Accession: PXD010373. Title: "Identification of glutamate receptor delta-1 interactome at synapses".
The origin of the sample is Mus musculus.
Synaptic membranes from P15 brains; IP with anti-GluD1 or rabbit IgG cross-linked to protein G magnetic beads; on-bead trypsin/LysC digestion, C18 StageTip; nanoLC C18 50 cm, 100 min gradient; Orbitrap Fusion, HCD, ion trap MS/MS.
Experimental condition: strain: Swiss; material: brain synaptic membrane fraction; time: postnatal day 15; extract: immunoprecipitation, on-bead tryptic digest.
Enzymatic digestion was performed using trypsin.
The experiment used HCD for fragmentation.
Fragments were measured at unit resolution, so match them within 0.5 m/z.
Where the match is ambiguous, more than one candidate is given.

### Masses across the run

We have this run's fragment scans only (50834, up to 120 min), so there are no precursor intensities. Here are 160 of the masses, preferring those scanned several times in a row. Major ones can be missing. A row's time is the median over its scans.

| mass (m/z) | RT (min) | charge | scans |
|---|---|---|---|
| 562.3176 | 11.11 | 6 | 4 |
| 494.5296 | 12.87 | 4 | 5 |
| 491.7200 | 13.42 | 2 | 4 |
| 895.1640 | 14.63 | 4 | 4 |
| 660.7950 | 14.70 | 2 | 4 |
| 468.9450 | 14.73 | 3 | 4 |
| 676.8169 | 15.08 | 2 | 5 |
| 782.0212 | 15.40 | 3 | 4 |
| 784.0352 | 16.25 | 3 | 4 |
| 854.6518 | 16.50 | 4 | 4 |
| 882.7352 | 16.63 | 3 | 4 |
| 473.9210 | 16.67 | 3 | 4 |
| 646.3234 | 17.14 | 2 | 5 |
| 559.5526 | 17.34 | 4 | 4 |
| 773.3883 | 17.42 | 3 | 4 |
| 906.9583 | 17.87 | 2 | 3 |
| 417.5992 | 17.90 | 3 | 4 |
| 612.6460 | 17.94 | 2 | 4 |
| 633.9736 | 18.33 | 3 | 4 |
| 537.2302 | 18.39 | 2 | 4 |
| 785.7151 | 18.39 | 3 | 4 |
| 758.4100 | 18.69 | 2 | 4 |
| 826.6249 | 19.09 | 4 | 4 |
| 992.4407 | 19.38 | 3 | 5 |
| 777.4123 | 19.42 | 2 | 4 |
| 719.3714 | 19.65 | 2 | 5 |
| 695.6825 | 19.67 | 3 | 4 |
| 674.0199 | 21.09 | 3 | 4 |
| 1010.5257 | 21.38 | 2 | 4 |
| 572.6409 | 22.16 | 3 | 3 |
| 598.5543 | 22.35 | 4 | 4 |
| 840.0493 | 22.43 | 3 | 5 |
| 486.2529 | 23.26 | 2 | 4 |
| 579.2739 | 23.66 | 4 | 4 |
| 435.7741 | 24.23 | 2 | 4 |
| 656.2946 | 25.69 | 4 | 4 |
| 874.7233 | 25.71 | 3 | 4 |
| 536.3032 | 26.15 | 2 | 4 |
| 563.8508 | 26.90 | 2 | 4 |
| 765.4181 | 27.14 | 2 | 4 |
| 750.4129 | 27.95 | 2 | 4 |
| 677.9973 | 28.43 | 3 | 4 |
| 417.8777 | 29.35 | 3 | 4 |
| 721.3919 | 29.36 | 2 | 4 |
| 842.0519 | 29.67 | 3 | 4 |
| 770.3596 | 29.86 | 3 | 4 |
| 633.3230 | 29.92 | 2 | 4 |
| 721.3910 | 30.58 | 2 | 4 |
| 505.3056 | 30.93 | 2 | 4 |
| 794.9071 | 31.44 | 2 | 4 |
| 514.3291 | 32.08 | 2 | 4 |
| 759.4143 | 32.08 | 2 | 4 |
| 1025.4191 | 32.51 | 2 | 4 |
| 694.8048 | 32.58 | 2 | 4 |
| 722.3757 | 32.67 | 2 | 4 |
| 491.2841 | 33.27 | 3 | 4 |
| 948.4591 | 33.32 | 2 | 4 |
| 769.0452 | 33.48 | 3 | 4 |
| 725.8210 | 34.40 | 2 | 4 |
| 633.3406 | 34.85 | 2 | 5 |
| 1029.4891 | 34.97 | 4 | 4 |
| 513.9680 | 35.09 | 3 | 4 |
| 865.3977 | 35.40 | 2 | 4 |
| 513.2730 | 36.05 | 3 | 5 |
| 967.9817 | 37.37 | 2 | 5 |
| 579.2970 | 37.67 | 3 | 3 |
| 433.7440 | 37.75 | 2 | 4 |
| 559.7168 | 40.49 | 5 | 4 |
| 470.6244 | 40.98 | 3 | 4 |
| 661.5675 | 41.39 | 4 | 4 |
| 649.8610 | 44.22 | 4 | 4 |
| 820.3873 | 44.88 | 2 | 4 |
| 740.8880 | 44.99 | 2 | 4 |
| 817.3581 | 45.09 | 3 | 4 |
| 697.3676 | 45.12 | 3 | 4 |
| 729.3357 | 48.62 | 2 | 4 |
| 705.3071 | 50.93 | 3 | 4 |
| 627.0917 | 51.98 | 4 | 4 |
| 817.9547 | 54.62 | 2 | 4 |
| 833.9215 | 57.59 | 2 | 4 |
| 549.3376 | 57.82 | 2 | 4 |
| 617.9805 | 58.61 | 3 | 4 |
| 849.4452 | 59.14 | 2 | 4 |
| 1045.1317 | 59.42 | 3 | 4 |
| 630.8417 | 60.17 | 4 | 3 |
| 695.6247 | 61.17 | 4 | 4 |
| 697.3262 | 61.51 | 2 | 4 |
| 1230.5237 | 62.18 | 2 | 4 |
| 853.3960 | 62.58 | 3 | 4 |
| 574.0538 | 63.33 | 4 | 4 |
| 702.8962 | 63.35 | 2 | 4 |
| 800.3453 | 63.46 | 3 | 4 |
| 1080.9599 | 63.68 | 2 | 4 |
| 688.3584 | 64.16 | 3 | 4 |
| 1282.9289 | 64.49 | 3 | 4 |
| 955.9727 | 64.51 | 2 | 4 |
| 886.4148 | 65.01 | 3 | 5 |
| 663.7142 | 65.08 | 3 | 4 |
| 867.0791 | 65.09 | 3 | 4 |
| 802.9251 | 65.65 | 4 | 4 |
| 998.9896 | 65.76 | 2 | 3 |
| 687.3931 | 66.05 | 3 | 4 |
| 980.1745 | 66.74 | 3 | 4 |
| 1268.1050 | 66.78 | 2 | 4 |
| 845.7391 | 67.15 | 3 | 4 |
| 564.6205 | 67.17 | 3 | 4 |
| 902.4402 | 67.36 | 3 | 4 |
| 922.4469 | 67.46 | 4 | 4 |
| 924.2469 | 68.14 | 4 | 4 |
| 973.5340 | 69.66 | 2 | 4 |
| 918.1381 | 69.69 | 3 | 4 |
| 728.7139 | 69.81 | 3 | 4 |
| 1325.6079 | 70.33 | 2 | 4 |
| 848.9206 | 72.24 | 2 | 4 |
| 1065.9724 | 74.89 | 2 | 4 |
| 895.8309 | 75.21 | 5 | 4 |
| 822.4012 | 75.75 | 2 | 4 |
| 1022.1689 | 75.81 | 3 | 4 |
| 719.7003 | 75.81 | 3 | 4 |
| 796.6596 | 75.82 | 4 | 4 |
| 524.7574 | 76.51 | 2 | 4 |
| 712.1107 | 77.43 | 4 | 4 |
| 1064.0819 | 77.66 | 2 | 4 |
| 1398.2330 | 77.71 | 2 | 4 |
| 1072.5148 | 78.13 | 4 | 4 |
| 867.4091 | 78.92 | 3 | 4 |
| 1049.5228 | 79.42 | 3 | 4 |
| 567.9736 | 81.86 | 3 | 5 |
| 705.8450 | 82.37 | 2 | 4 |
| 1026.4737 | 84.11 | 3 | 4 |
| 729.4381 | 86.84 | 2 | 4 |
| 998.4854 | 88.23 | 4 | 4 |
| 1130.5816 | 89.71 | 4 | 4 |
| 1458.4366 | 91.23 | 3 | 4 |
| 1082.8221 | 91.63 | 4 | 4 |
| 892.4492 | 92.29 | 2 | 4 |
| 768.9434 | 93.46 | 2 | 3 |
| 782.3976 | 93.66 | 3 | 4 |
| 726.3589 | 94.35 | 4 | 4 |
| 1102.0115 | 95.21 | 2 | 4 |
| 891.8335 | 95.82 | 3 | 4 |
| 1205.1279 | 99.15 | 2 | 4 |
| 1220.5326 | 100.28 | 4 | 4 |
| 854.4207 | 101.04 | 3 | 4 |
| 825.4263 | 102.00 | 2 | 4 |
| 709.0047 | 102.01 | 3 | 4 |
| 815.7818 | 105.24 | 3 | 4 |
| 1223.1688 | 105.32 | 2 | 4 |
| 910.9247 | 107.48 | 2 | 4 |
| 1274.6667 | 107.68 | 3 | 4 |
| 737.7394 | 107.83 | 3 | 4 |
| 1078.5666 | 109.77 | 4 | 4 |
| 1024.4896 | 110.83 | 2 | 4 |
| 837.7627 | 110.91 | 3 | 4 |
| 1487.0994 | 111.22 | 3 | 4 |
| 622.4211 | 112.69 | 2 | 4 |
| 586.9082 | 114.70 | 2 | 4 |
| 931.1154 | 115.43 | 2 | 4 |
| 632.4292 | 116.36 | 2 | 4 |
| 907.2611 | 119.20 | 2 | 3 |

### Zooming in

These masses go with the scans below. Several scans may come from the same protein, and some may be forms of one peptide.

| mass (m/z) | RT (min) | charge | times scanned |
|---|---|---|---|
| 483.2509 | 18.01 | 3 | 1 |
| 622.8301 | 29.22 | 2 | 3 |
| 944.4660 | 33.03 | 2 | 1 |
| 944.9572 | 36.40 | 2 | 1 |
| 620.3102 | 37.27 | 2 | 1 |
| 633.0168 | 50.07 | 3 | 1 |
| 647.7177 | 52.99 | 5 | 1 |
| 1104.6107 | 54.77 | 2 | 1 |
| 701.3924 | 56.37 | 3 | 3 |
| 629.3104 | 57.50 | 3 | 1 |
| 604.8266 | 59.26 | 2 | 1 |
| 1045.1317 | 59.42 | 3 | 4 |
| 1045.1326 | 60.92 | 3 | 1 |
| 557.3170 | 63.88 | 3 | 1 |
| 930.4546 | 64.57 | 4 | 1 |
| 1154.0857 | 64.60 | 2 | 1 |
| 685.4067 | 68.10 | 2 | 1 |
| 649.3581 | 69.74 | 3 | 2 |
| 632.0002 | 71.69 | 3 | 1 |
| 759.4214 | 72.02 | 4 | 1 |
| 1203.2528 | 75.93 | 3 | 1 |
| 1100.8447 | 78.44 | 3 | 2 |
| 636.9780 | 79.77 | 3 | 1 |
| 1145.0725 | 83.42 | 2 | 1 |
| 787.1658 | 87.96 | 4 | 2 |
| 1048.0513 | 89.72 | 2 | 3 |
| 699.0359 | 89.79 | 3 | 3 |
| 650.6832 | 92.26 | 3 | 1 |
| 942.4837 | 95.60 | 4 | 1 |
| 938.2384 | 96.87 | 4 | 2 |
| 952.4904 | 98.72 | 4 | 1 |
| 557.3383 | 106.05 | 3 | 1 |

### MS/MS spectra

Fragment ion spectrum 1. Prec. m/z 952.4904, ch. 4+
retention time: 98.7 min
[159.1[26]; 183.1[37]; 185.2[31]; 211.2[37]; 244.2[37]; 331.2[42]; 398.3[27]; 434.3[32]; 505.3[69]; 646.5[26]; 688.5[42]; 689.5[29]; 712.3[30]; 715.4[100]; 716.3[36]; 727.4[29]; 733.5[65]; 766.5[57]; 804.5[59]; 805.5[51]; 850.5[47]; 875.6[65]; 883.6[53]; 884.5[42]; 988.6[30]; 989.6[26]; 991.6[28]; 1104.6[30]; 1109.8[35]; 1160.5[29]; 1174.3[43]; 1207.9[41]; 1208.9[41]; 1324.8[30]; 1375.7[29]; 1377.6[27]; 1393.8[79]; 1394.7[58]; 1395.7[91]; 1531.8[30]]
Peak assignments: [(244.2, "y2 +PK"), (331.2, "y3 +S"), (646.5, "y6 +TIT"), (733.5, "y7 +S"), (804.5, "y8 +A"), (875.6, "y9 +A"), (988.6, "y10 +L"), (1531.8, "y15"), (766.5, "y15++"), (850.5, "y17++ +PA"), (1207.9, "y25++"), (1104.6, "b9"), (1393.8, "b12 +STT"), (1375.7, "b12-H2O"), (159.1, "W immonium"), (1394.7, "b12 iso1")]
Proposed sequence: KGEDLDFWLSTTPPPAAAPIPAPSTEELAASTITSPK
Confidence: probable, 90%

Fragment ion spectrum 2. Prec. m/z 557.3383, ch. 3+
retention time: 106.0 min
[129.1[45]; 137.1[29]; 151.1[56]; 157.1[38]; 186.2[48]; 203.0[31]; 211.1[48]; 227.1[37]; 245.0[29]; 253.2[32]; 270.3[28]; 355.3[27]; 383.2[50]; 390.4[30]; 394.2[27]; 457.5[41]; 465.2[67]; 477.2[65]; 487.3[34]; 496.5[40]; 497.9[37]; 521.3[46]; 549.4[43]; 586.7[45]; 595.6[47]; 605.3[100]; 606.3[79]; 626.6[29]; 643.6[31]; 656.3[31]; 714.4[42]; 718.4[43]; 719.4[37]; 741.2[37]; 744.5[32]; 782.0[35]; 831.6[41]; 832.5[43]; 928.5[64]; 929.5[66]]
Peak assignments: [(390.4, "y3 +QSR"), (477.2, "y4 +S"), (605.3, "y5 +Q"), (718.4, "y6 +I"), (831.6, "y7 +L"), (928.5, "y8 +P"), (465.2, "y8++"), (157.1, "b2 +VG"), (270.3, "b3 +L"), (383.2, "b4 +L"), (496.5, "b5 +L"), (245.0, "y2-NH3"), (129.1, "a2"), (355.3, "a4")]
Proposed sequence: VGLLLVFPLIQSQSR
Confidence: secure, 99%

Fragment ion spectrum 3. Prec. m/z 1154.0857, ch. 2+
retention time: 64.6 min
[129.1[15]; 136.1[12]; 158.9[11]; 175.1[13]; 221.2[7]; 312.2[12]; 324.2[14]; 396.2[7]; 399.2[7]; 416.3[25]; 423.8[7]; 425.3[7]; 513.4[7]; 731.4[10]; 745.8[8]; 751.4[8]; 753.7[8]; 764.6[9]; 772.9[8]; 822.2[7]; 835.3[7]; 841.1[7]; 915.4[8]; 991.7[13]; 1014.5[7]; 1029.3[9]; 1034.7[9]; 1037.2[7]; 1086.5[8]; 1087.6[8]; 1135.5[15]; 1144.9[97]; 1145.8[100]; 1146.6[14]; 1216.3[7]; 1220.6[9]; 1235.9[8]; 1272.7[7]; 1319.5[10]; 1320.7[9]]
Peak assignments: [(175.1, "y1 +R"), (416.3, "y3 +IQ"), (731.4, "y6 +ISD"), (1086.5, "y9 +ILE"), (1272.7, "y11 +GE"), (1220.6, "b11"), (399.2, "y3-NH3"), (1144.9, "precursor-H2O++")]
Proposed sequence: QLRDGFTSEGEILEISDIQR at M+1
Confidence: probable, 90%

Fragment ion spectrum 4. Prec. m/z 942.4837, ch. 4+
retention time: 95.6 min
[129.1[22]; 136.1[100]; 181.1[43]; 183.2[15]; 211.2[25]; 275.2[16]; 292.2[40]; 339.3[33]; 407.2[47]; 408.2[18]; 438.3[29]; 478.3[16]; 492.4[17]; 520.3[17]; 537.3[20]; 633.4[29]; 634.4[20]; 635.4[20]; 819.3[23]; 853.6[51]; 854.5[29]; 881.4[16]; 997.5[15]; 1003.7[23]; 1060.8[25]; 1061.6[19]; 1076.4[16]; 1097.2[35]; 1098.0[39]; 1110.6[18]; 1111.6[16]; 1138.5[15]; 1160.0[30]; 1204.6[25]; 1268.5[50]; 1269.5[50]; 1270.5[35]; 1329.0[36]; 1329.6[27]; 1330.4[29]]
Peak assignments: [(537.3, "y4"), (492.4, "y8++"), (1268.5, "y11 +PGM"), (853.6, "y15++"), (1060.8, "y19++"), (1329.0, "y24++"), (1097.2, "y30+++"), (292.2, "b2 +YQ"), (407.2, "b3 +D"), (478.3, "b4 +A"), (997.5, "b9"), (1110.6, "b10 +I"), (881.4, "b16++"), (129.1, "y1-H2O"), (520.3, "y4-NH3"), (275.2, "b2-NH3"), (136.1, "Y immonium"), (408.2, "b3 iso1"), (1111.6, "b10 iso1"), (1269.5, "y11 iso1")]
Proposed sequence: YQDAPGVEHIPVVQIDLSVPLKVPGMPM[+15.9949]SDQYVK at M+1
Confidence: outside chance, 30%
Next best: YQDAPGVEHIPVVQ[+0.9840]IDLSVPLKVPGMPM[+15.9949]SDQYVK, outside chance, 15%; YQDAPGVEHIPVVQIDLSVPLKVPGMPM[+15.9949]SDQ[+0.9840]YVK, outside chance, 10%

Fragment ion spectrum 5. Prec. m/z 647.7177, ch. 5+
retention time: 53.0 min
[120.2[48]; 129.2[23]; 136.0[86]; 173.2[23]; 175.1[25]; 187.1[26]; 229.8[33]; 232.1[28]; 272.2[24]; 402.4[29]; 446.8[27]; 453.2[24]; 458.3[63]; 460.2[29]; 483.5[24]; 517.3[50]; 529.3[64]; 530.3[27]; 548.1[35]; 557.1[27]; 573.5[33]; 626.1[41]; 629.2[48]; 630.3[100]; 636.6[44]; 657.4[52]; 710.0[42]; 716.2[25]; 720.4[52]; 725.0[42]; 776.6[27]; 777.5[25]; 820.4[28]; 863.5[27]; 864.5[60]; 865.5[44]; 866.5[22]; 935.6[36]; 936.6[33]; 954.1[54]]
Peak assignments: [(175.1, "y1 +R"), (232.1, "y2 +G"), (458.3, "y4 +PE"), (229.8, "y4++"), (529.3, "y5 +A"), (657.4, "y6 +Q"), (820.4, "y7 +Y"), (935.6, "y8 +N[+0.9840]"), (716.2, "y13++"), (629.2, "y17+++"), (272.2, "b2 +RD"), (187.1, "b3++ +T"), (460.2, "b4 +S"), (573.5, "b5 +L"), (720.4, "b6 +F"), (548.1, "b14+++"), (129.2, "a1"), (120.2, "F immonium"), (136.0, "Y immonium"), (530.3, "y5 iso1")]
Proposed sequence: RDTSLFPFEKEGPHYTPPISN[+0.9840]YQAPEGR
Confidence: uncertain, 40%
Next best: RDTSLFPFEKEGPHYTPPISNYQAPEGR at M+1, outside chance, 35%

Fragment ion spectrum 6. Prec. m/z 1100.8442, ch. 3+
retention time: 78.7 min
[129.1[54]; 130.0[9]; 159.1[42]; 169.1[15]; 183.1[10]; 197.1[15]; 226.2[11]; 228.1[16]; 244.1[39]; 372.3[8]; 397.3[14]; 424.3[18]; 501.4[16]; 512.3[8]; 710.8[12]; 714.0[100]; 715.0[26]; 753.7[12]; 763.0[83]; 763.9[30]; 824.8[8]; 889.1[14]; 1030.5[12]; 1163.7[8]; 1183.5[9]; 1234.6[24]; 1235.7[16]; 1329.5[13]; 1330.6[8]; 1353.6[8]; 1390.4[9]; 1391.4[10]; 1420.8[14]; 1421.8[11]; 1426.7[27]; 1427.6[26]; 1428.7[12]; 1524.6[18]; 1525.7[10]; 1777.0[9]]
Peak assignments: [(244.1, "y2 +PK"), (372.3, "y3 +K"), (501.4, "y4 +E"), (1524.6, "y13"), (763.0, "y13++"), (1183.5, "y20++"), (228.1, "b2 +KV"), (424.3, "b4 +PV"), (1163.7, "b11"), (1234.6, "b12 +A"), (1420.8, "b13 +W"), (710.8, "b13++"), (824.8, "b15++ +IN"), (1777.0, "b16 +E"), (889.1, "b16++"), (129.1, "y1-H2O"), (226.2, "y2-H2O"), (1030.5, "y9-H3PO4"), (1329.5, "y12-H3PO4"), (1426.7, "y13-H3PO4"), (1390.4, "y25-H3PO4++ or y24++"), (159.1, "W immonium"), (1235.7, "b12 iso1"), (1421.8, "b13 iso1"), (1525.7, "y13 iso1")]
Proposed sequence: KVPVPEGLDLDAWINEPPSDSES[+79.9663]EDEKPK
Confidence: uncertain, 55%
Next best: KVPVPEGLDLDAWINEPPSDS[+79.9663]ESEDEKPK, uncertain, 40%

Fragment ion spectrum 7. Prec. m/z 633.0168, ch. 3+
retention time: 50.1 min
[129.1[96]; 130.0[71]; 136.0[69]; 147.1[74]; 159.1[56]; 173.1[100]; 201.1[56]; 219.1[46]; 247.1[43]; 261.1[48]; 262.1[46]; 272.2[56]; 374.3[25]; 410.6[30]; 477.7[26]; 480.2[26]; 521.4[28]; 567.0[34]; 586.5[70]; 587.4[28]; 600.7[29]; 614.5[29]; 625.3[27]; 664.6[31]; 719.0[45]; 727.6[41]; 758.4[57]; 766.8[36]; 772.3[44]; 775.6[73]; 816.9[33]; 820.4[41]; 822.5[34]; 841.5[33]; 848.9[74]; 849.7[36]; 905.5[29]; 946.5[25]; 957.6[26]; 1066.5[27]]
Peak assignments: [(147.1, "y1 +K"), (261.1, "y3 +GG"), (374.3, "y4 +L"), (820.4, "y7 +PWY"), (957.6, "y8 +H"), (848.9, "y14++"), (201.1, "b2 +LS"), (129.1, "y1-H2O"), (173.1, "a2"), (136.0, "Y immonium"), (159.1, "W immonium")]
Proposed sequence: LSLEQIQKHPWYLGGK
Confidence: secure, 99%

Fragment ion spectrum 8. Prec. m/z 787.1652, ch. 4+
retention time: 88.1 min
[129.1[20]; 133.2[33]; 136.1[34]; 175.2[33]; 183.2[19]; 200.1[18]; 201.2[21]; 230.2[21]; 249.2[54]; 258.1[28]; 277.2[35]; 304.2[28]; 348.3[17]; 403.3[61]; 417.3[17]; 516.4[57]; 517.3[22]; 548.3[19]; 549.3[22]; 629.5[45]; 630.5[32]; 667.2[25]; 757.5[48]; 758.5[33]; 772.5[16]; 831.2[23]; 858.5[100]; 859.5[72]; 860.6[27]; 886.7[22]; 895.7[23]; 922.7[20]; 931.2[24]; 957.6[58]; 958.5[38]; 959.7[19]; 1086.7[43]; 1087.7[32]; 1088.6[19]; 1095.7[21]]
Peak assignments: [(175.2, "y1 +R"), (304.2, "y2 +E"), (403.3, "y3 +V"), (516.4, "y4 +L"), (629.5, "y5 +L"), (757.5, "y6 +Q"), (858.5, "y7 +T"), (957.6, "y8 +V"), (1086.7, "y9 +E"), (922.7, "y17++"), (277.2, "b2 +LY"), (348.3, "b3 +A"), (548.3, "b5 +SI"), (831.2, "b15++"), (895.7, "b16++ +E"), (931.2, "b17++ +A"), (417.3, "b4-H2O"), (772.5, "b7-NH3"), (886.7, "b16-H2O++"), (249.2, "a2"), (136.1, "Y immonium"), (517.3, "y4 iso1"), (958.5, "y8 iso1"), (1087.7, "y9 iso1")]
Proposed sequence: LYASILQQKEQAADTEAAQEVTQLLVER
Confidence: secure, 99%

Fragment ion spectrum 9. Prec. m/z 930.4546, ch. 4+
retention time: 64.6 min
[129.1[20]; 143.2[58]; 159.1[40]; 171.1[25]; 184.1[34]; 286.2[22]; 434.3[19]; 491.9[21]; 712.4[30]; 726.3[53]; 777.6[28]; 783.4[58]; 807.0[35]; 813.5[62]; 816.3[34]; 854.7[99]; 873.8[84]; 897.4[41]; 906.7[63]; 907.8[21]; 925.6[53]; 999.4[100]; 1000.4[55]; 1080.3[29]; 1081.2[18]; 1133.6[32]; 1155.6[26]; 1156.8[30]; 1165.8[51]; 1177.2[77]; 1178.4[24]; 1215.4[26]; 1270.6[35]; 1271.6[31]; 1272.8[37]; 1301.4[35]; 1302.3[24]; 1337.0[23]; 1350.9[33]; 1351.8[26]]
Peak assignments: none made
Proposed sequence: none found

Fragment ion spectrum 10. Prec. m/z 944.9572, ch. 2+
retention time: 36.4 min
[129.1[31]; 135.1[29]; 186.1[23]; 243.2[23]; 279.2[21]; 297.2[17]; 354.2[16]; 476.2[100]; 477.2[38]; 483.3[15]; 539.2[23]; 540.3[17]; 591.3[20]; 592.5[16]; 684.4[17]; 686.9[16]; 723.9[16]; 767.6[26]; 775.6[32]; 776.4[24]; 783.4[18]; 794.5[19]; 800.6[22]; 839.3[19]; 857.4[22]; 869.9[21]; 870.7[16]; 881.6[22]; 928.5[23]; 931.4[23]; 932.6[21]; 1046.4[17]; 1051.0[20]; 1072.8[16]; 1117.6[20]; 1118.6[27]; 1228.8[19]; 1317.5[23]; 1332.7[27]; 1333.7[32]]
Peak assignments: [(476.2, "y4"), (591.3, "y5 +D"), (775.6, "y7 +AI"), (931.4, "y9 +GV"), (1046.4, "y10 +N[+0.9840]"), (1117.6, "y11 +A"), (1332.7, "y13 +SQ"), (186.1, "b2 +GQ"), (243.2, "b3 +G"), (129.1, "y1-H2O"), (297.2, "b4-NH3"), (354.2, "b5-NH3"), (539.2, "b7-H2O"), (477.2, "y4 iso1")]
Proposed sequence: GQGAGSVSQAN[+0.9840]GVAIDPTMK
Confidence: favoured, 80%

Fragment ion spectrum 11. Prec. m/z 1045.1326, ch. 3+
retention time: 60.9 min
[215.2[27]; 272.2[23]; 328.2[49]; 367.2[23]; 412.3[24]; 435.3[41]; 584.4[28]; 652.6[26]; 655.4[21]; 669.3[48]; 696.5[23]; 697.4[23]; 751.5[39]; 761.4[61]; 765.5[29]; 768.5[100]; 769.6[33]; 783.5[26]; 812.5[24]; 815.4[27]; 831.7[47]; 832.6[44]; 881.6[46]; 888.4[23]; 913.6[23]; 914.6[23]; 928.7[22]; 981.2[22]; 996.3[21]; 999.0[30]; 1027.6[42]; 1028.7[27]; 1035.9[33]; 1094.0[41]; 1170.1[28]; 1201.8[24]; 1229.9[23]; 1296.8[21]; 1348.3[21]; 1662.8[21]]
Peak assignments: [(435.3, "y3 +PYR"), (761.4, "y6 +PND"), (783.5, "y13++"), (1662.8, "y14 +P"), (831.7, "y14++"), (888.4, "y15++ +L"), (981.2, "y17++ +NA"), (697.4, "y18+++ +E"), (1094.0, "y19++ +P"), (1296.8, "y22++ +EEM[+15.9949]"), (215.2, "b2 +VD"), (328.2, "b3 +I"), (999.0, "b18-H2O++")]
Proposed sequence: VDIITEEM[+15.9949]PENALPSDEDDKDPNDPYR
Confidence: probable, 90%

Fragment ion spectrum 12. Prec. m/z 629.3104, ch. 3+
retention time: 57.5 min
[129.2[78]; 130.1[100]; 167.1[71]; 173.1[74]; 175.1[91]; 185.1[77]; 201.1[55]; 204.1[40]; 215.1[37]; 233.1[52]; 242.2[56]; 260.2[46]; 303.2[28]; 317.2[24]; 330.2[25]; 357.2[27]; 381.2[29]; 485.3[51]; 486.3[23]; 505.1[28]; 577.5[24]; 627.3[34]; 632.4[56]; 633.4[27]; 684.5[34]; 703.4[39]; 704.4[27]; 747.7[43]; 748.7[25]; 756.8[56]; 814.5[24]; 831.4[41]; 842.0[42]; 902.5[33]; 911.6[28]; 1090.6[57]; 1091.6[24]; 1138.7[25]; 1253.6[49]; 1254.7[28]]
Peak assignments: none made
Proposed sequence: no confident match

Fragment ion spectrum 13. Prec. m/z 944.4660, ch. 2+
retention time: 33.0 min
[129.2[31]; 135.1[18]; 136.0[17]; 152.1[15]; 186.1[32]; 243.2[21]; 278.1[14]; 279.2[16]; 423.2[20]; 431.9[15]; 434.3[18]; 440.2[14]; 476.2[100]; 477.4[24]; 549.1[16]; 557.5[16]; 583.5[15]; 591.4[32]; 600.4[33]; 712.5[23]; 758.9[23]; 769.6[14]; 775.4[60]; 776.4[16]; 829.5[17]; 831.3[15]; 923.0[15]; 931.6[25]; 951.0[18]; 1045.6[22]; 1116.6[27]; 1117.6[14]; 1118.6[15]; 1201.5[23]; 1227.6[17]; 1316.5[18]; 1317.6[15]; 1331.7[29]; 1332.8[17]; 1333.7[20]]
Peak assignments: [(278.1, "y2 +MK"), (476.2, "y4 +PT"), (591.4, "y5 +D"), (775.4, "y7 +AI"), (931.6, "y9 +GV"), (1045.6, "y10 +N"), (1116.6, "y11 +A"), (1331.7, "y13 +SQ"), (186.1, "b2 +GQ"), (243.2, "b3 +G"), (129.2, "y1-H2O"), (1227.6, "y12-NH3"), (440.2, "b6-H2O"), (477.4, "y4 iso1"), (776.4, "y7 iso1"), (1117.6, "y11 iso1"), (1332.8, "y13 iso1")]
Proposed sequence: GQGAGSVSQANGVAIDPTMK
Confidence: secure, 99%

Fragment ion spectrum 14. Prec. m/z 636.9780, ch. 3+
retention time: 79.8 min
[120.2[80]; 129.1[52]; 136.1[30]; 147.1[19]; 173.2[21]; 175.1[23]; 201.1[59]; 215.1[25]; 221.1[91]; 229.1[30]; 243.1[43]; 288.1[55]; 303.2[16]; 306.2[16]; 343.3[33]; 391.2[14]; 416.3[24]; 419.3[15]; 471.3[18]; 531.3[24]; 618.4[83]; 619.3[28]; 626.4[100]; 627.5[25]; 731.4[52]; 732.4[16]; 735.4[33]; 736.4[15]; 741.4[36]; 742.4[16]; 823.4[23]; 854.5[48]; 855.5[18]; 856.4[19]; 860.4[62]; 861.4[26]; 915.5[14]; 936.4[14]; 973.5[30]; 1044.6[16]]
Peak assignments: [(175.1, "y1 +R"), (303.2, "y2 +Q"), (416.3, "y3 +I"), (531.3, "y4 +D"), (618.4, "y5 +S"), (731.4, "y6 +I"), (860.4, "y7 +E"), (973.5, "y8 +L"), (173.2, "b2 +DG"), (823.4, "b8"), (936.4, "b9 +I"), (120.2, "F immonium"), (619.3, "y5 iso1"), (732.4, "y6 iso1"), (861.4, "y7 iso1")]
Proposed sequence: DGFTSEGEILEISDIQR
Confidence: secure, 99%

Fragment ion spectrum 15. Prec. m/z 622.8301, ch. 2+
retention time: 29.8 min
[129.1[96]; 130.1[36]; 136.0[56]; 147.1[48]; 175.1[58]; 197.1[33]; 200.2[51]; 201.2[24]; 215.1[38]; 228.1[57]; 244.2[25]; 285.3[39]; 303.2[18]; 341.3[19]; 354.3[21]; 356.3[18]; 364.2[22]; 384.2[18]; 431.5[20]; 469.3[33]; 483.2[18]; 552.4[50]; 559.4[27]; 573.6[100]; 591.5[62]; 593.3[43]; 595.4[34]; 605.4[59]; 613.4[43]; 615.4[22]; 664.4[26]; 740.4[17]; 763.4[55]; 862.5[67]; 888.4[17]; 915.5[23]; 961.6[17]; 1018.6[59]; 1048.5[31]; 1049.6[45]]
Peak assignments: none made
Proposed sequence: none found

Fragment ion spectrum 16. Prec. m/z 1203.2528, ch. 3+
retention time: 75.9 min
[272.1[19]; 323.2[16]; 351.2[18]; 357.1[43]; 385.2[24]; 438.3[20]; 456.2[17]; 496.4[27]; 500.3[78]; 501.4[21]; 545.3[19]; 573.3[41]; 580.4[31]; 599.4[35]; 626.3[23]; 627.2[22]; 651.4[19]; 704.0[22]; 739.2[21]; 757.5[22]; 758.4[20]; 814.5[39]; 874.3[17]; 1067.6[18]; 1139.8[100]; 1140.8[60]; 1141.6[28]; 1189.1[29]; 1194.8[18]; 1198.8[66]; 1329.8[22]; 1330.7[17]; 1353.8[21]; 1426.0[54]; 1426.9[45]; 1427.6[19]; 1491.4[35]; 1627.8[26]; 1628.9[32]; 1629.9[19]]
Peak assignments: [(500.3, "y4"), (599.4, "y5 +V"), (1627.8, "y15"), (814.5, "y15++"), (1139.8, "y23++"), (1189.1, "y24++ +V"), (1426.0, "y29++"), (1491.4, "y30++ +M"), (357.1, "b3 +IQD"), (456.2, "b4 +V"), (626.3, "b6 +GL"), (757.5, "b7 +M"), (1329.8, "b13"), (385.2, "y3-H2O"), (438.3, "b4-H2O"), (496.4, "b5-NH3"), (501.4, "y4 iso1"), (1330.7, "b13 iso1"), (1628.9, "y15 iso1")]
Proposed sequence: IQDVGLMPMGGMVPGPVSAAAPASEAAEEEDVPKQK at M+1
Confidence: probable, 85%

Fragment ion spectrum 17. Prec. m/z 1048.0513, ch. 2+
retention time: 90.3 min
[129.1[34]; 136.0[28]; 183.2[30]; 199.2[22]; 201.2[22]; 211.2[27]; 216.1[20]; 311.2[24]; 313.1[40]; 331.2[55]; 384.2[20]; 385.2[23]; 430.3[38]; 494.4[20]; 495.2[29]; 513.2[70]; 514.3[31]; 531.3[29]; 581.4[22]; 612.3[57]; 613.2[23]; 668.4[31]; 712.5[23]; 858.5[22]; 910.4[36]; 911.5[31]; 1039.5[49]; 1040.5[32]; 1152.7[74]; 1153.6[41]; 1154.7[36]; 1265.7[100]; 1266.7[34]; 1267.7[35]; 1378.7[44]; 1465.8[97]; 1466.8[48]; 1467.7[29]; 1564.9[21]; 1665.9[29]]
Peak assignments: [(494.4, "y4"), (581.4, "y5 +S"), (668.4, "y6 +S"), (910.4, "y8 +NQ"), (1039.5, "y9 +E"), (1152.7, "y10 +L"), (1265.7, "y11 +I"), (1378.7, "y12 +I"), (1465.8, "y13 +S"), (1564.9, "y14 +V"), (1665.9, "y15 +T"), (331.2, "b3 +DSQ"), (430.3, "b4 +V"), (531.3, "b5 +T"), (129.1, "y1-H2O"), (313.1, "b3-H2O"), (513.2, "b5-H2O"), (612.3, "b6-H2O"), (514.3, "b5-H2O iso1"), (613.2, "b6-H2O iso1"), (1040.5, "y9 iso1"), (1153.6, "y10 iso1"), (1266.7, "y11 iso1"), (1466.8, "y13 iso1")]
Proposed sequence: DSQVTVSIILENQSSSFLK
Confidence: secure, 99%

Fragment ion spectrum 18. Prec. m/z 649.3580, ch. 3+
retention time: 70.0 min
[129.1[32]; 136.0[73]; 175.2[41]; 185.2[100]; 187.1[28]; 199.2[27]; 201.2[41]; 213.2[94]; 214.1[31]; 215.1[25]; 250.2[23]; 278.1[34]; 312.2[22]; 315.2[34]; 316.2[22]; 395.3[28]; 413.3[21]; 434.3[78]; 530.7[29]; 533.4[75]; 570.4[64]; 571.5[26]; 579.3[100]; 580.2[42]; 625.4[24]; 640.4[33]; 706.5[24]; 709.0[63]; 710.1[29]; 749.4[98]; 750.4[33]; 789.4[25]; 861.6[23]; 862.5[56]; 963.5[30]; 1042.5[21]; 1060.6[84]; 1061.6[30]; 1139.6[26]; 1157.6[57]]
Peak assignments: [(175.2, "y1 +R"), (434.3, "y4 +TSA"), (533.4, "y5 +V"), (749.4, "y7 +TD"), (862.5, "y8 +I"), (963.5, "y9 +T"), (1060.6, "y10 +P"), (530.7, "y10++"), (1157.6, "y11 +P"), (579.3, "y11++"), (213.2, "b2 +VL"), (312.2, "b3 +V"), (413.3, "b4 +T"), (789.4, "b7 +VNY"), (1139.6, "y11-H2O"), (395.3, "b4-H2O"), (185.2, "a2"), (136.0, "Y immonium"), (750.4, "y7 iso1"), (1061.6, "y10 iso1")]
Proposed sequence: VLVTVNYPPTITDVTSAR
Confidence: secure, 99%

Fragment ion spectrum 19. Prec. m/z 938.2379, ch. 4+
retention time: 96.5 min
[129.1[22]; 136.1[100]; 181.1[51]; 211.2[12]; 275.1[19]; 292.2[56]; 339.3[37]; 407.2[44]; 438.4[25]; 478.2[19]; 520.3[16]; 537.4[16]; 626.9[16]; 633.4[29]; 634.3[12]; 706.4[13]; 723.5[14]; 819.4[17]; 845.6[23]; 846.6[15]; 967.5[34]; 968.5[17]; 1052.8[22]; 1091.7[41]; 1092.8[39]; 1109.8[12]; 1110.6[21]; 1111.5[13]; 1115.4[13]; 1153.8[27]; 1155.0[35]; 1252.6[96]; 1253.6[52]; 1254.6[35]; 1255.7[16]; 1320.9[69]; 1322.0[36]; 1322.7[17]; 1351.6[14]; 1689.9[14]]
Peak assignments: [(537.4, "y4"), (967.5, "y8"), (1252.6, "y11 +PGM"), (626.9, "y11++"), (1351.6, "y12 +V"), (1689.9, "y15 +PLK"), (845.6, "y15++"), (1052.8, "y19++"), (1320.9, "y24++"), (1091.7, "y30+++"), (1115.4, "y31+++ +A"), (1153.8, "y32+++ +D"), (292.2, "b2 +YQ"), (407.2, "b3 +D"), (478.2, "b4 +A"), (1110.6, "b10"), (129.1, "y1-H2O"), (520.3, "y4-NH3"), (275.1, "b2-NH3"), (136.1, "Y immonium"), (968.5, "y8 iso1"), (1111.5, "b10 iso1"), (1253.6, "y11 iso1")]
Proposed sequence: YQDAPGVEHIPVVQIDLSVPLKVPGMPMSDQYVK
Confidence: probable, 90%

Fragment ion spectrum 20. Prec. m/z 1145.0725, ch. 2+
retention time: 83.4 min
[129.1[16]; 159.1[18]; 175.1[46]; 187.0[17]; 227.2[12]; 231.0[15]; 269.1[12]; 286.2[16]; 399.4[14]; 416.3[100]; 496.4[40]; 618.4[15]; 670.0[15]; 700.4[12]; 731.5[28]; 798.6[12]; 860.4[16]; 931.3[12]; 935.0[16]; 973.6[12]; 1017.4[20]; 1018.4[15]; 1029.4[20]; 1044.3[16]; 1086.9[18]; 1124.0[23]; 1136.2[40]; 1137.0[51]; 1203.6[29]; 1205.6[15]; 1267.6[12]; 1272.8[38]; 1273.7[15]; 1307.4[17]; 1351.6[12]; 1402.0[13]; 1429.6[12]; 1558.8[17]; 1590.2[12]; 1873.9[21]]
Compared with scan 14, the neutral mass is about 380.22 Da heavier. Shared peaks include that scan's y1, y3, y5, y6 and y8. Moved by the same mass: scan 14's b8 to 1203.6 (b11 here).
Peak assignments: [(175.1, "y1 +R"), (416.3, "y3 +IQ"), (618.4, "y5 +SD"), (731.5, "y6 +I"), (973.6, "y8 +LE"), (1272.8, "y11 +GEI"), (496.4, "b4"), (700.4, "b6 +GF"), (1017.4, "b9 +TSE"), (1203.6, "b11 +GE"), (1429.6, "b13 +IL"), (1558.8, "b14 +E"), (1873.9, "b17 +ISD"), (286.2, "y2-NH3"), (399.4, "y3-NH3"), (860.4, "y7 or a8"), (1136.2, "precursor-H2O++"), (1137.0, "precursor-NH3++"), (1018.4, "b9 iso1"), (1273.7, "y11 iso1")]
Proposed sequence: [-17.0265]-QLRDGFTSEGEILEISDIQR
Confidence: secure, 99%

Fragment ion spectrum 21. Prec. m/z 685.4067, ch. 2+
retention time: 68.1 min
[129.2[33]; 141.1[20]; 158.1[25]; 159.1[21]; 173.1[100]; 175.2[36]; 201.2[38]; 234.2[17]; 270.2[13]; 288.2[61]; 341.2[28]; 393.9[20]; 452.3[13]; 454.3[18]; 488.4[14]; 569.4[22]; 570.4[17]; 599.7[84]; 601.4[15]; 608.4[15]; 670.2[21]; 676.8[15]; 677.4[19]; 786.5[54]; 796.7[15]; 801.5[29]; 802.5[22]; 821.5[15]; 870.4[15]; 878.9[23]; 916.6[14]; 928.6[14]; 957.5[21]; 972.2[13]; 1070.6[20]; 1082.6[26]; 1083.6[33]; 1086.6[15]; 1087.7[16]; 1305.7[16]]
Peak assignments: [(175.2, "y1 +R"), (288.2, "y2 +L"), (1070.6, "y9"), (1082.6, "b9"), (158.1, "y1-NH3"), (270.2, "y2-H2O"), (452.3, "b4-H2O"), (676.8, "precursor-H2O++"), (159.1, "W immonium")]
Proposed sequence: LWGLEAQKRLR
Confidence: uncertain, 55%
Next best: LRWLKQEQLR, outside chance, 20%

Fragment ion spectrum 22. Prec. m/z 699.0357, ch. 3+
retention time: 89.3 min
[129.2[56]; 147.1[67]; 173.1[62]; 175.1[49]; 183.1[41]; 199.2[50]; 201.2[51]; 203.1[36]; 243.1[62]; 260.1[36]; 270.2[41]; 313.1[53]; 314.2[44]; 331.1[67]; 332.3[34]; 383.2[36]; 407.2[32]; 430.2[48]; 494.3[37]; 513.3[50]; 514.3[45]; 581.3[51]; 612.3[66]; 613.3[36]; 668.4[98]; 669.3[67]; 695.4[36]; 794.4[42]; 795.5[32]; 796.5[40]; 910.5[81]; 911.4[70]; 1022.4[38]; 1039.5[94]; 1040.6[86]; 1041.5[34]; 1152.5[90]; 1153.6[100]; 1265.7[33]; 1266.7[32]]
The same neutral mass as scan 17, in a different charge state. Recurring here: scan 17's b4, y4, y5, y6, y8, y9, y10 and y11.
Peak assignments: [(147.1, "y1 +K"), (260.1, "y2 +L"), (407.2, "y3 +F"), (494.3, "y4 +S"), (581.3, "y5 +S"), (668.4, "y6 +S"), (796.5, "y7 +Q"), (910.5, "y8 +N"), (1039.5, "y9 +E"), (1152.5, "y10 +L"), (1265.7, "y11 +I"), (203.1, "b2 +DS"), (331.1, "b3 +Q"), (430.2, "b4 +V"), (313.1, "b3-H2O"), (612.3, "b6-H2O"), (175.1, "a2"), (1266.7, "y11 iso1")]
Proposed sequence: DSQVTVSIILENQSSSFLK
Confidence: secure, 99%

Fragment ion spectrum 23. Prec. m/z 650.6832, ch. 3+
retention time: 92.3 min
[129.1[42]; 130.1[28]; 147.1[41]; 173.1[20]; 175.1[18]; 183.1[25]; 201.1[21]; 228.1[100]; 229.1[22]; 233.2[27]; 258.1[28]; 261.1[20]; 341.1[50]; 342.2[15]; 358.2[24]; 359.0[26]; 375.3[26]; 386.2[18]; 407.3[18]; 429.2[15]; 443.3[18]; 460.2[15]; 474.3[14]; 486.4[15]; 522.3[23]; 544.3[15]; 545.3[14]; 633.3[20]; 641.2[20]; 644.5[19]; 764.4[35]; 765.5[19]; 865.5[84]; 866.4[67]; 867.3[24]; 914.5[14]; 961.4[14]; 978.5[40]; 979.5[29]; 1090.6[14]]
Peak assignments: [(147.1, "y1 +K"), (407.3, "y3 +FL"), (522.3, "y4 +D"), (764.4, "y6 +NQ"), (865.5, "y7 +T"), (978.5, "y8 +L"), (228.1, "b2 +IN"), (341.1, "b3 +L"), (129.1, "y1-H2O"), (633.3, "y5-NH3"), (765.5, "y6 iso1"), (979.5, "y8 iso1")]
Proposed sequence: INLFVGAEQLTNQDFLK
Confidence: secure, 99%

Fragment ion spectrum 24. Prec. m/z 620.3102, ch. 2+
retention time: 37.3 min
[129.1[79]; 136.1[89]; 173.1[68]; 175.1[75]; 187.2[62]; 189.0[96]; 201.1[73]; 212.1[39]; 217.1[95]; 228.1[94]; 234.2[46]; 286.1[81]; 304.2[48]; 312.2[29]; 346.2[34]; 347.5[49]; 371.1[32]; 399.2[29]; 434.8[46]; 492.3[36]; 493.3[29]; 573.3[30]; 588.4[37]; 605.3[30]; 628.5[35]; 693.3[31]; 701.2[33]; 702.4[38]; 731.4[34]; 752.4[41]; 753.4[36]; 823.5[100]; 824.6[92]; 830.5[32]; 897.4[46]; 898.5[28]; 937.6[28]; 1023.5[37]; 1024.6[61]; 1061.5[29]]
Peak assignments: [(234.2, "y2 +SK"), (492.3, "y4 +EE"), (605.3, "y5 +I"), (752.4, "y6 +F"), (823.5, "y7 +A"), (1023.5, "y9 +SI"), (217.1, "b2 +SE"), (304.2, "b3 +S"), (129.1, "y1-H2O"), (286.1, "b3-H2O"), (399.2, "b4-H2O"), (189.0, "a2")]
Proposed sequence: SESIAFIEESK
Confidence: secure, 99%

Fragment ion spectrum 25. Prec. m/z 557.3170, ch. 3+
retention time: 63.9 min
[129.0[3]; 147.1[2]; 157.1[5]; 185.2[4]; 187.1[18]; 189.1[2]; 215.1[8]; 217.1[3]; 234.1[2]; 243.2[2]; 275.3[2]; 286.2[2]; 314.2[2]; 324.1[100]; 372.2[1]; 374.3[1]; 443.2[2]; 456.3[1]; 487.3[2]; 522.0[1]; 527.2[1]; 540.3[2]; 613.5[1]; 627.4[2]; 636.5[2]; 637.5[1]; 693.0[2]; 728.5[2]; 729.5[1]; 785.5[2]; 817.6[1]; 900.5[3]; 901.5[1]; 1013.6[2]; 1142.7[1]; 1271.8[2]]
Peak assignments: [(785.5, "y7"), (900.5, "y8 +D"), (1013.6, "y9 +I"), (636.5, "y11++ +EE"), (215.1, "b2 +DV"), (129.0, "y1-H2O"), (187.1, "a2"), (901.5, "y8 iso1")]
Proposed sequence: DVAIEEIDGLQLVKK
Confidence: secure, 99%

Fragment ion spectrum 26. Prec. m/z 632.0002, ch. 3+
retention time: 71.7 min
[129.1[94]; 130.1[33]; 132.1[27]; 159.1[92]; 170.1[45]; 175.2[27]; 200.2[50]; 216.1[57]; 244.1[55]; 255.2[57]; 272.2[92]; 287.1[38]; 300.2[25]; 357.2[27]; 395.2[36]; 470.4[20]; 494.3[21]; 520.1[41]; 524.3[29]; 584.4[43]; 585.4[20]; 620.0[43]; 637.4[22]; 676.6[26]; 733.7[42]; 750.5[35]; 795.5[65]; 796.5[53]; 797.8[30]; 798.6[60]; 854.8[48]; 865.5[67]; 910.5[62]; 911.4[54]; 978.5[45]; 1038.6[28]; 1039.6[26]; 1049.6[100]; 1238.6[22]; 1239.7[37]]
Peak assignments: [(175.2, "y1 +R"), (395.2, "y3 +YG"), (494.3, "y4 +V"), (795.5, "y7 +GPF"), (910.5, "y8 +D"), (1038.6, "y9 +K"), (520.1, "y9++"), (1238.6, "y11 +SL"), (620.0, "y11++"), (676.6, "y12++ +I"), (733.7, "y13++ +N"), (797.8, "y14++ +E"), (854.8, "y15++ +L"), (300.2, "b2 +WL"), (750.5, "b13++"), (272.2, "a2"), (159.1, "W immonium")]
Proposed sequence: WLENISLKDGPFVYGR
Confidence: secure, 99%

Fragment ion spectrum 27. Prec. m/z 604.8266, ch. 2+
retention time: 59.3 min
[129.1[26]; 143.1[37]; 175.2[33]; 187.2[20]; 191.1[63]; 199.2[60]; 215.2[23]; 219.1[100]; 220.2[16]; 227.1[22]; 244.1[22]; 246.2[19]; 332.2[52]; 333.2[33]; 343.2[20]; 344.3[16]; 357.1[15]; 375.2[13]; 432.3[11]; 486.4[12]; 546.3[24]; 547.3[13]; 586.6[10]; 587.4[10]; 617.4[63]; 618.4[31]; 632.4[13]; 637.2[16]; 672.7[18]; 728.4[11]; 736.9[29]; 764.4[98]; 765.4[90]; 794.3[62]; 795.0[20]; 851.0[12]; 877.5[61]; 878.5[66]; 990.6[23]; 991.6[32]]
Peak assignments: [(175.2, "y1 +R"), (246.2, "y2 +A"), (432.3, "y4 +VS"), (546.3, "y5 +N"), (617.4, "y6 +A"), (764.4, "y7 +F"), (877.5, "y8 +L"), (990.6, "y9 +L"), (219.1, "b2 +SM"), (332.2, "b3 +L"), (191.1, "a2"), (618.4, "y6 iso1")]
Proposed sequence: SMLLFANVSAR
Confidence: secure, 99%

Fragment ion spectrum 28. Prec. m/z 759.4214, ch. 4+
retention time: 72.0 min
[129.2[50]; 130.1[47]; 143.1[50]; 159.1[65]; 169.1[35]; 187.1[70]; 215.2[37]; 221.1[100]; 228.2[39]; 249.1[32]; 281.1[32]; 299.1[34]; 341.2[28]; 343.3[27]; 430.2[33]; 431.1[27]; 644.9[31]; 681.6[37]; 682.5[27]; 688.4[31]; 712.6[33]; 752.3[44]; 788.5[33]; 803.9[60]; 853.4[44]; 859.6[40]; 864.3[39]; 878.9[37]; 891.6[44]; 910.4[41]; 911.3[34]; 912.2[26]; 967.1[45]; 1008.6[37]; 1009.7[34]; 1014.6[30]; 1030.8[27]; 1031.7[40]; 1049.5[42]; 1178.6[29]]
Peak assignments: none made
Proposed sequence: unidentified

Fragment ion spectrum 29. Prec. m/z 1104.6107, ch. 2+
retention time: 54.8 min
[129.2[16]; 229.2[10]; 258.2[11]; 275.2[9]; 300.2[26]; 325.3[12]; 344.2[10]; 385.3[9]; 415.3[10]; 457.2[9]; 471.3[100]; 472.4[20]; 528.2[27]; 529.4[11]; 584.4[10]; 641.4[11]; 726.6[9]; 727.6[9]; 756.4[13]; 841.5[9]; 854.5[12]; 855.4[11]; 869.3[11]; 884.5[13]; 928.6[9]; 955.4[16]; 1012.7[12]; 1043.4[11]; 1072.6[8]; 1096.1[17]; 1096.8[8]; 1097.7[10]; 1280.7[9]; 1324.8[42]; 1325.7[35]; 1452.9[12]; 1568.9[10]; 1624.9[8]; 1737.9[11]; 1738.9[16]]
Peak assignments: [(275.2, "y2 +QK"), (471.3, "y4 +PV"), (584.4, "y5 +L"), (841.5, "y7 +EK"), (928.6, "y8 +S"), (1324.8, "y12"), (1452.9, "y13 +K"), (955.4, "y17++"), (1012.7, "y18++ +D"), (300.2, "b3 +ALD"), (528.2, "b5 +ID"), (641.4, "b6 +L"), (756.4, "b7 +D"), (884.5, "b8 +K"), (1280.7, "b12"), (1624.9, "b15 +SEK"), (1737.9, "b16 +L"), (129.2, "y1-H2O"), (258.2, "y2-NH3"), (1097.7, "y10-NH3"), (385.3, "a4"), (472.4, "y4 iso1"), (529.4, "b5 iso1"), (1325.7, "y12 iso1")]
Proposed sequence: ALDIDLDKPLADSEKLPVQK
Confidence: secure, 99%

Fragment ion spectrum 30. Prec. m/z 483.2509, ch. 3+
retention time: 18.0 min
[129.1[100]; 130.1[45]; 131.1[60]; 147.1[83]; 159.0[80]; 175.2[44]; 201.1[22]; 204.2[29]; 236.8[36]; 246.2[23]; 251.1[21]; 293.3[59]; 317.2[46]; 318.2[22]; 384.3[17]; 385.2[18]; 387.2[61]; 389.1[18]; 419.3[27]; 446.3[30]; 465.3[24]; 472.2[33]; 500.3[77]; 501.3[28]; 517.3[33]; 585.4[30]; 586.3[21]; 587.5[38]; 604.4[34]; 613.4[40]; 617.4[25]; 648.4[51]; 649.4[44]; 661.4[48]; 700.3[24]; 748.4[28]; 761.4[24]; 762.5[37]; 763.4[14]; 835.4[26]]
Peak assignments: [(147.1, "y1 +K"), (317.2, "y3 +GL"), (446.3, "y4 +E"), (517.3, "y5 +A"), (604.4, "y6 +S"), (661.4, "y7 +G"), (748.4, "y8 +S"), (835.4, "y9 +S"), (387.2, "b3 +DDR"), (500.3, "b4 +L"), (613.4, "b5 +L"), (700.3, "b6 +S"), (129.1, "y1-H2O"), (385.2, "b7-H2O++"), (501.3, "b4 iso1")]
Proposed sequence: DDRLLSSGSAEGLK
Confidence: secure, 99%

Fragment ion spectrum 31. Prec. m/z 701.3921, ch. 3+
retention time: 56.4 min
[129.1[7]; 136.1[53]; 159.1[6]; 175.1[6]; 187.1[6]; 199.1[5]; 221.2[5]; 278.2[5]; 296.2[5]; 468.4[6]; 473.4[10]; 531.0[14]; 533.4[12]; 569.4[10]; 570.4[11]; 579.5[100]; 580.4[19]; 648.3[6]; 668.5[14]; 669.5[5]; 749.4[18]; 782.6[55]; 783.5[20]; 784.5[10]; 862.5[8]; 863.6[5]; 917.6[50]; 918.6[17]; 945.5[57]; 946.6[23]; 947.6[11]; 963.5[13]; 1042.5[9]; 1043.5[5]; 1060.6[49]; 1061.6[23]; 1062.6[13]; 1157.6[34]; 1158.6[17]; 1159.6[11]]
Against scan 18, this peptide measures about 156.10 Da heavier. The peaks in common include scan 18's y5, y7, y8, y9, y10, y10++, y11 and y11++. Moved by the same mass: that scan's b3 to 468.4 (b4 here), b4 to 569.4 (b5 here), b7 to 945.5 (b8 here).
Peak assignments: [(175.1, "y1 +R"), (533.4, "y5"), (648.3, "y6 +D"), (749.4, "y7 +T"), (862.5, "y8 +I"), (963.5, "y9 +T"), (1060.6, "y10 +P"), (531.0, "y10++"), (1157.6, "y11 +P"), (579.5, "y11++"), (468.4, "b4"), (569.4, "b5 +T"), (668.5, "b6 +V"), (782.6, "b7 +N"), (945.5, "b8 +Y"), (129.1, "a1"), (917.6, "a8"), (473.4, "b8++ or y9-H2O++"), (570.4, "b10++ or y11-H2O++"), (1042.5, "b9 or y10-H2O"), (136.1, "Y immonium"), (669.5, "b6 iso1"), (783.5, "b7 iso1"), (863.6, "y8 iso1"), (946.6, "b8 iso1"), (1061.6, "y10 iso1"), (1158.6, "y11 iso1")]
Proposed sequence: RVLVTVNYPPTITDVTSAR
Confidence: secure, 99%

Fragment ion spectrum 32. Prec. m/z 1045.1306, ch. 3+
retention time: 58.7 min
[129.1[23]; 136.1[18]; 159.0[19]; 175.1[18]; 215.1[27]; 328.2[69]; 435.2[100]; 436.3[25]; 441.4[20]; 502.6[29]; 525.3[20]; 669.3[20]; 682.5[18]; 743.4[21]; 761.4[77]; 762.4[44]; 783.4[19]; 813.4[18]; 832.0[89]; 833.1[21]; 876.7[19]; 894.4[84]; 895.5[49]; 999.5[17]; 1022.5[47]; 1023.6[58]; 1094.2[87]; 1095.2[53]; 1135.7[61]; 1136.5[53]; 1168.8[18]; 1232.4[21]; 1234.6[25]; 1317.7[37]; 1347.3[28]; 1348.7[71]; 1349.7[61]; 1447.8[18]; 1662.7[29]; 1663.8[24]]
Same precursor as scan 11, but 2 min earlier. The peaks in common include that scan's b2, b3, y3, y6, y13++, y14, y14++ and y19++.
Peak assignments: [(175.1, "y1 +R"), (435.2, "y3 +PY"), (761.4, "y6 +PND"), (502.6, "y8++ +KD"), (1234.6, "y10 +DD"), (682.5, "y11++ +E"), (783.4, "y13++ +SD"), (1662.7, "y14 +P"), (832.0, "y14++"), (1094.2, "y19++"), (1232.4, "y21++ +EM[+15.9949]"), (1347.3, "y23++ +TE"), (215.1, "b2 +VD"), (328.2, "b3 +I"), (441.4, "b4 +I"), (743.4, "y6-H2O"), (525.3, "b5-NH3"), (136.1, "Y immonium"), (436.3, "y3 iso1"), (762.4, "y6 iso1"), (1663.8, "y14 iso1")]
Proposed sequence: VDIITEEM[+15.9949]PENALPSDEDDKDPNDPYR
Confidence: secure, 99%

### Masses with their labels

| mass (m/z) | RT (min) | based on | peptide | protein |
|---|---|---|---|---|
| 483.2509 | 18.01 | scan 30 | DDRLLSSGSAEGLK | Iglon5 |
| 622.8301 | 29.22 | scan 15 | unassigned | - |
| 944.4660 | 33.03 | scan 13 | GQGAGSVSQANGVAIDPTMK | Nos1 |
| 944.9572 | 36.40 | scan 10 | GQGAGSVSQAN[+0.9840]GVAIDPTMK (uncertain) | Nos1, if the peptide is right |
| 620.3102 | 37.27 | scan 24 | SESIAFIEESK | Nos1 |
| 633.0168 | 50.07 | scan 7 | LSLEQIQKHPWYLGGK | Brsk1 |
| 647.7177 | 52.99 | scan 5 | RDTSLFPFEKEGPHYTPPISN[+0.9840]YQAPEGR (only a guess) | Mrpl40, if the peptide is right |
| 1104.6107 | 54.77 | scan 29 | ALDIDLDKPLADSEKLPVQK | Ap3d1 |
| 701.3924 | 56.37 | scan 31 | RVLVTVNYPPTITDVTSAR | Iglon5 |
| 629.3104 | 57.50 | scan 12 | unassigned | - |
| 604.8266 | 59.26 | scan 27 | SMLLFANVSAR | Iglon5 |
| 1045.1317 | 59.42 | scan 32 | VDIITEEM[+15.9949]PENALPSDEDDKDPNDPYR | Ap3d1 |
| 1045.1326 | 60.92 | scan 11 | VDIITEEM[+15.9949]PENALPSDEDDKDPNDPYR | Ap3d1 |
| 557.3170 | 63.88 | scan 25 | DVAIEEIDGLQLVKK | Cacna2d3 |
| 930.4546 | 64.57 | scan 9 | unassigned | - |
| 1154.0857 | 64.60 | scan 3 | QLRDGFTSEGEILEISDIQR at M+1 | Iglon5 |
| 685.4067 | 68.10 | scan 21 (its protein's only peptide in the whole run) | LWGLEAQKRLR (uncertain) | Sae1, if the peptide is right (rests on one peptide) |
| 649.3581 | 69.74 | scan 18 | VLVTVNYPPTITDVTSAR | Iglon5 |
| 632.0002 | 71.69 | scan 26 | WLENISLKDGPFVYGR | Tfb1m |
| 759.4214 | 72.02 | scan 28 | unassigned | - |
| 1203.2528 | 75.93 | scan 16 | IQDVGLMPMGGMVPGPVSAAAPASEAAEEEDVPKQK at M+1 | Mrpl12 |
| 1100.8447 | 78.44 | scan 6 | KVPVPEGLDLDAWINEPPSDSES[+79.9663]EDEKPK (site uncertain) | Ap3d1 |
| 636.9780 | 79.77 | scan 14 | DGFTSEGEILEISDIQR | Iglon5 |
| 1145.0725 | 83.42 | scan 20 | [-17.0265]-QLRDGFTSEGEILEISDIQR | Iglon5 |
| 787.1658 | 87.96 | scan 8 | LYASILQQKEQAADTEAAQEVTQLLVER | Ap3d1 |
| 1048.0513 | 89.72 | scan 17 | DSQVTVSIILENQSSSFLK | Ap3d1 |
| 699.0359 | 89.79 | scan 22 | DSQVTVSIILENQSSSFLK | Ap3d1 |
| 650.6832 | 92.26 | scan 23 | INLFVGAEQLTNQDFLK | Cacna2d3 |
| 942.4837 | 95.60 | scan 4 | YQDAPGVEHIPVVQIDLSVPLKVPGMPM[+15.9949]SDQYVK at M+1 (only a guess) | Ap3d1, if the peptide is right |
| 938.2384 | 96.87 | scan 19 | YQDAPGVEHIPVVQIDLSVPLKVPGMPMSDQYVK | Ap3d1 |
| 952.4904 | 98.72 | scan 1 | KGEDLDFWLSTTPPPAAAPIPAPSTEELAASTITSPK | Ap3d1 |
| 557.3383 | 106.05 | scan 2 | VGLLLVFPLIQSQSR | Hectd4 |

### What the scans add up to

- Scans 1, 6, 8, 11, 17, 19, 22, 29 and 32: 7 peptides of AP-3 complex subunit delta-1 (Ap3d1, O54774). These scans cover residues 529-556, 614-642, 693-726, 770-816, 859-895 and 990-1008 of its 1199 residues. Scan 4 may belong here too.
- Scans 3, 14, 18, 20, 27, 30 and 31: 6 peptides of IgLON family member 5 (Iglon5, Q8HW98). These scans cover residues 168-187, 209-227, 253-266 and 274-284 of its 336 residues.
- Scans 13 and 24: 2 peptides of Nitric oxide synthase 1 (Nos1, Q9Z0J4). These scans cover residues 166-185 and 1410-1420 of its 1429 residues. Scan 10 may belong here too.
- Scans 23 and 25: 2 peptides of Voltage-dependent calcium channel subunit alpha-2/delta-3 (Cacna2d3, Q9Z1L5). These scans cover residues 76-90 and 737-753 of its 1091 residues.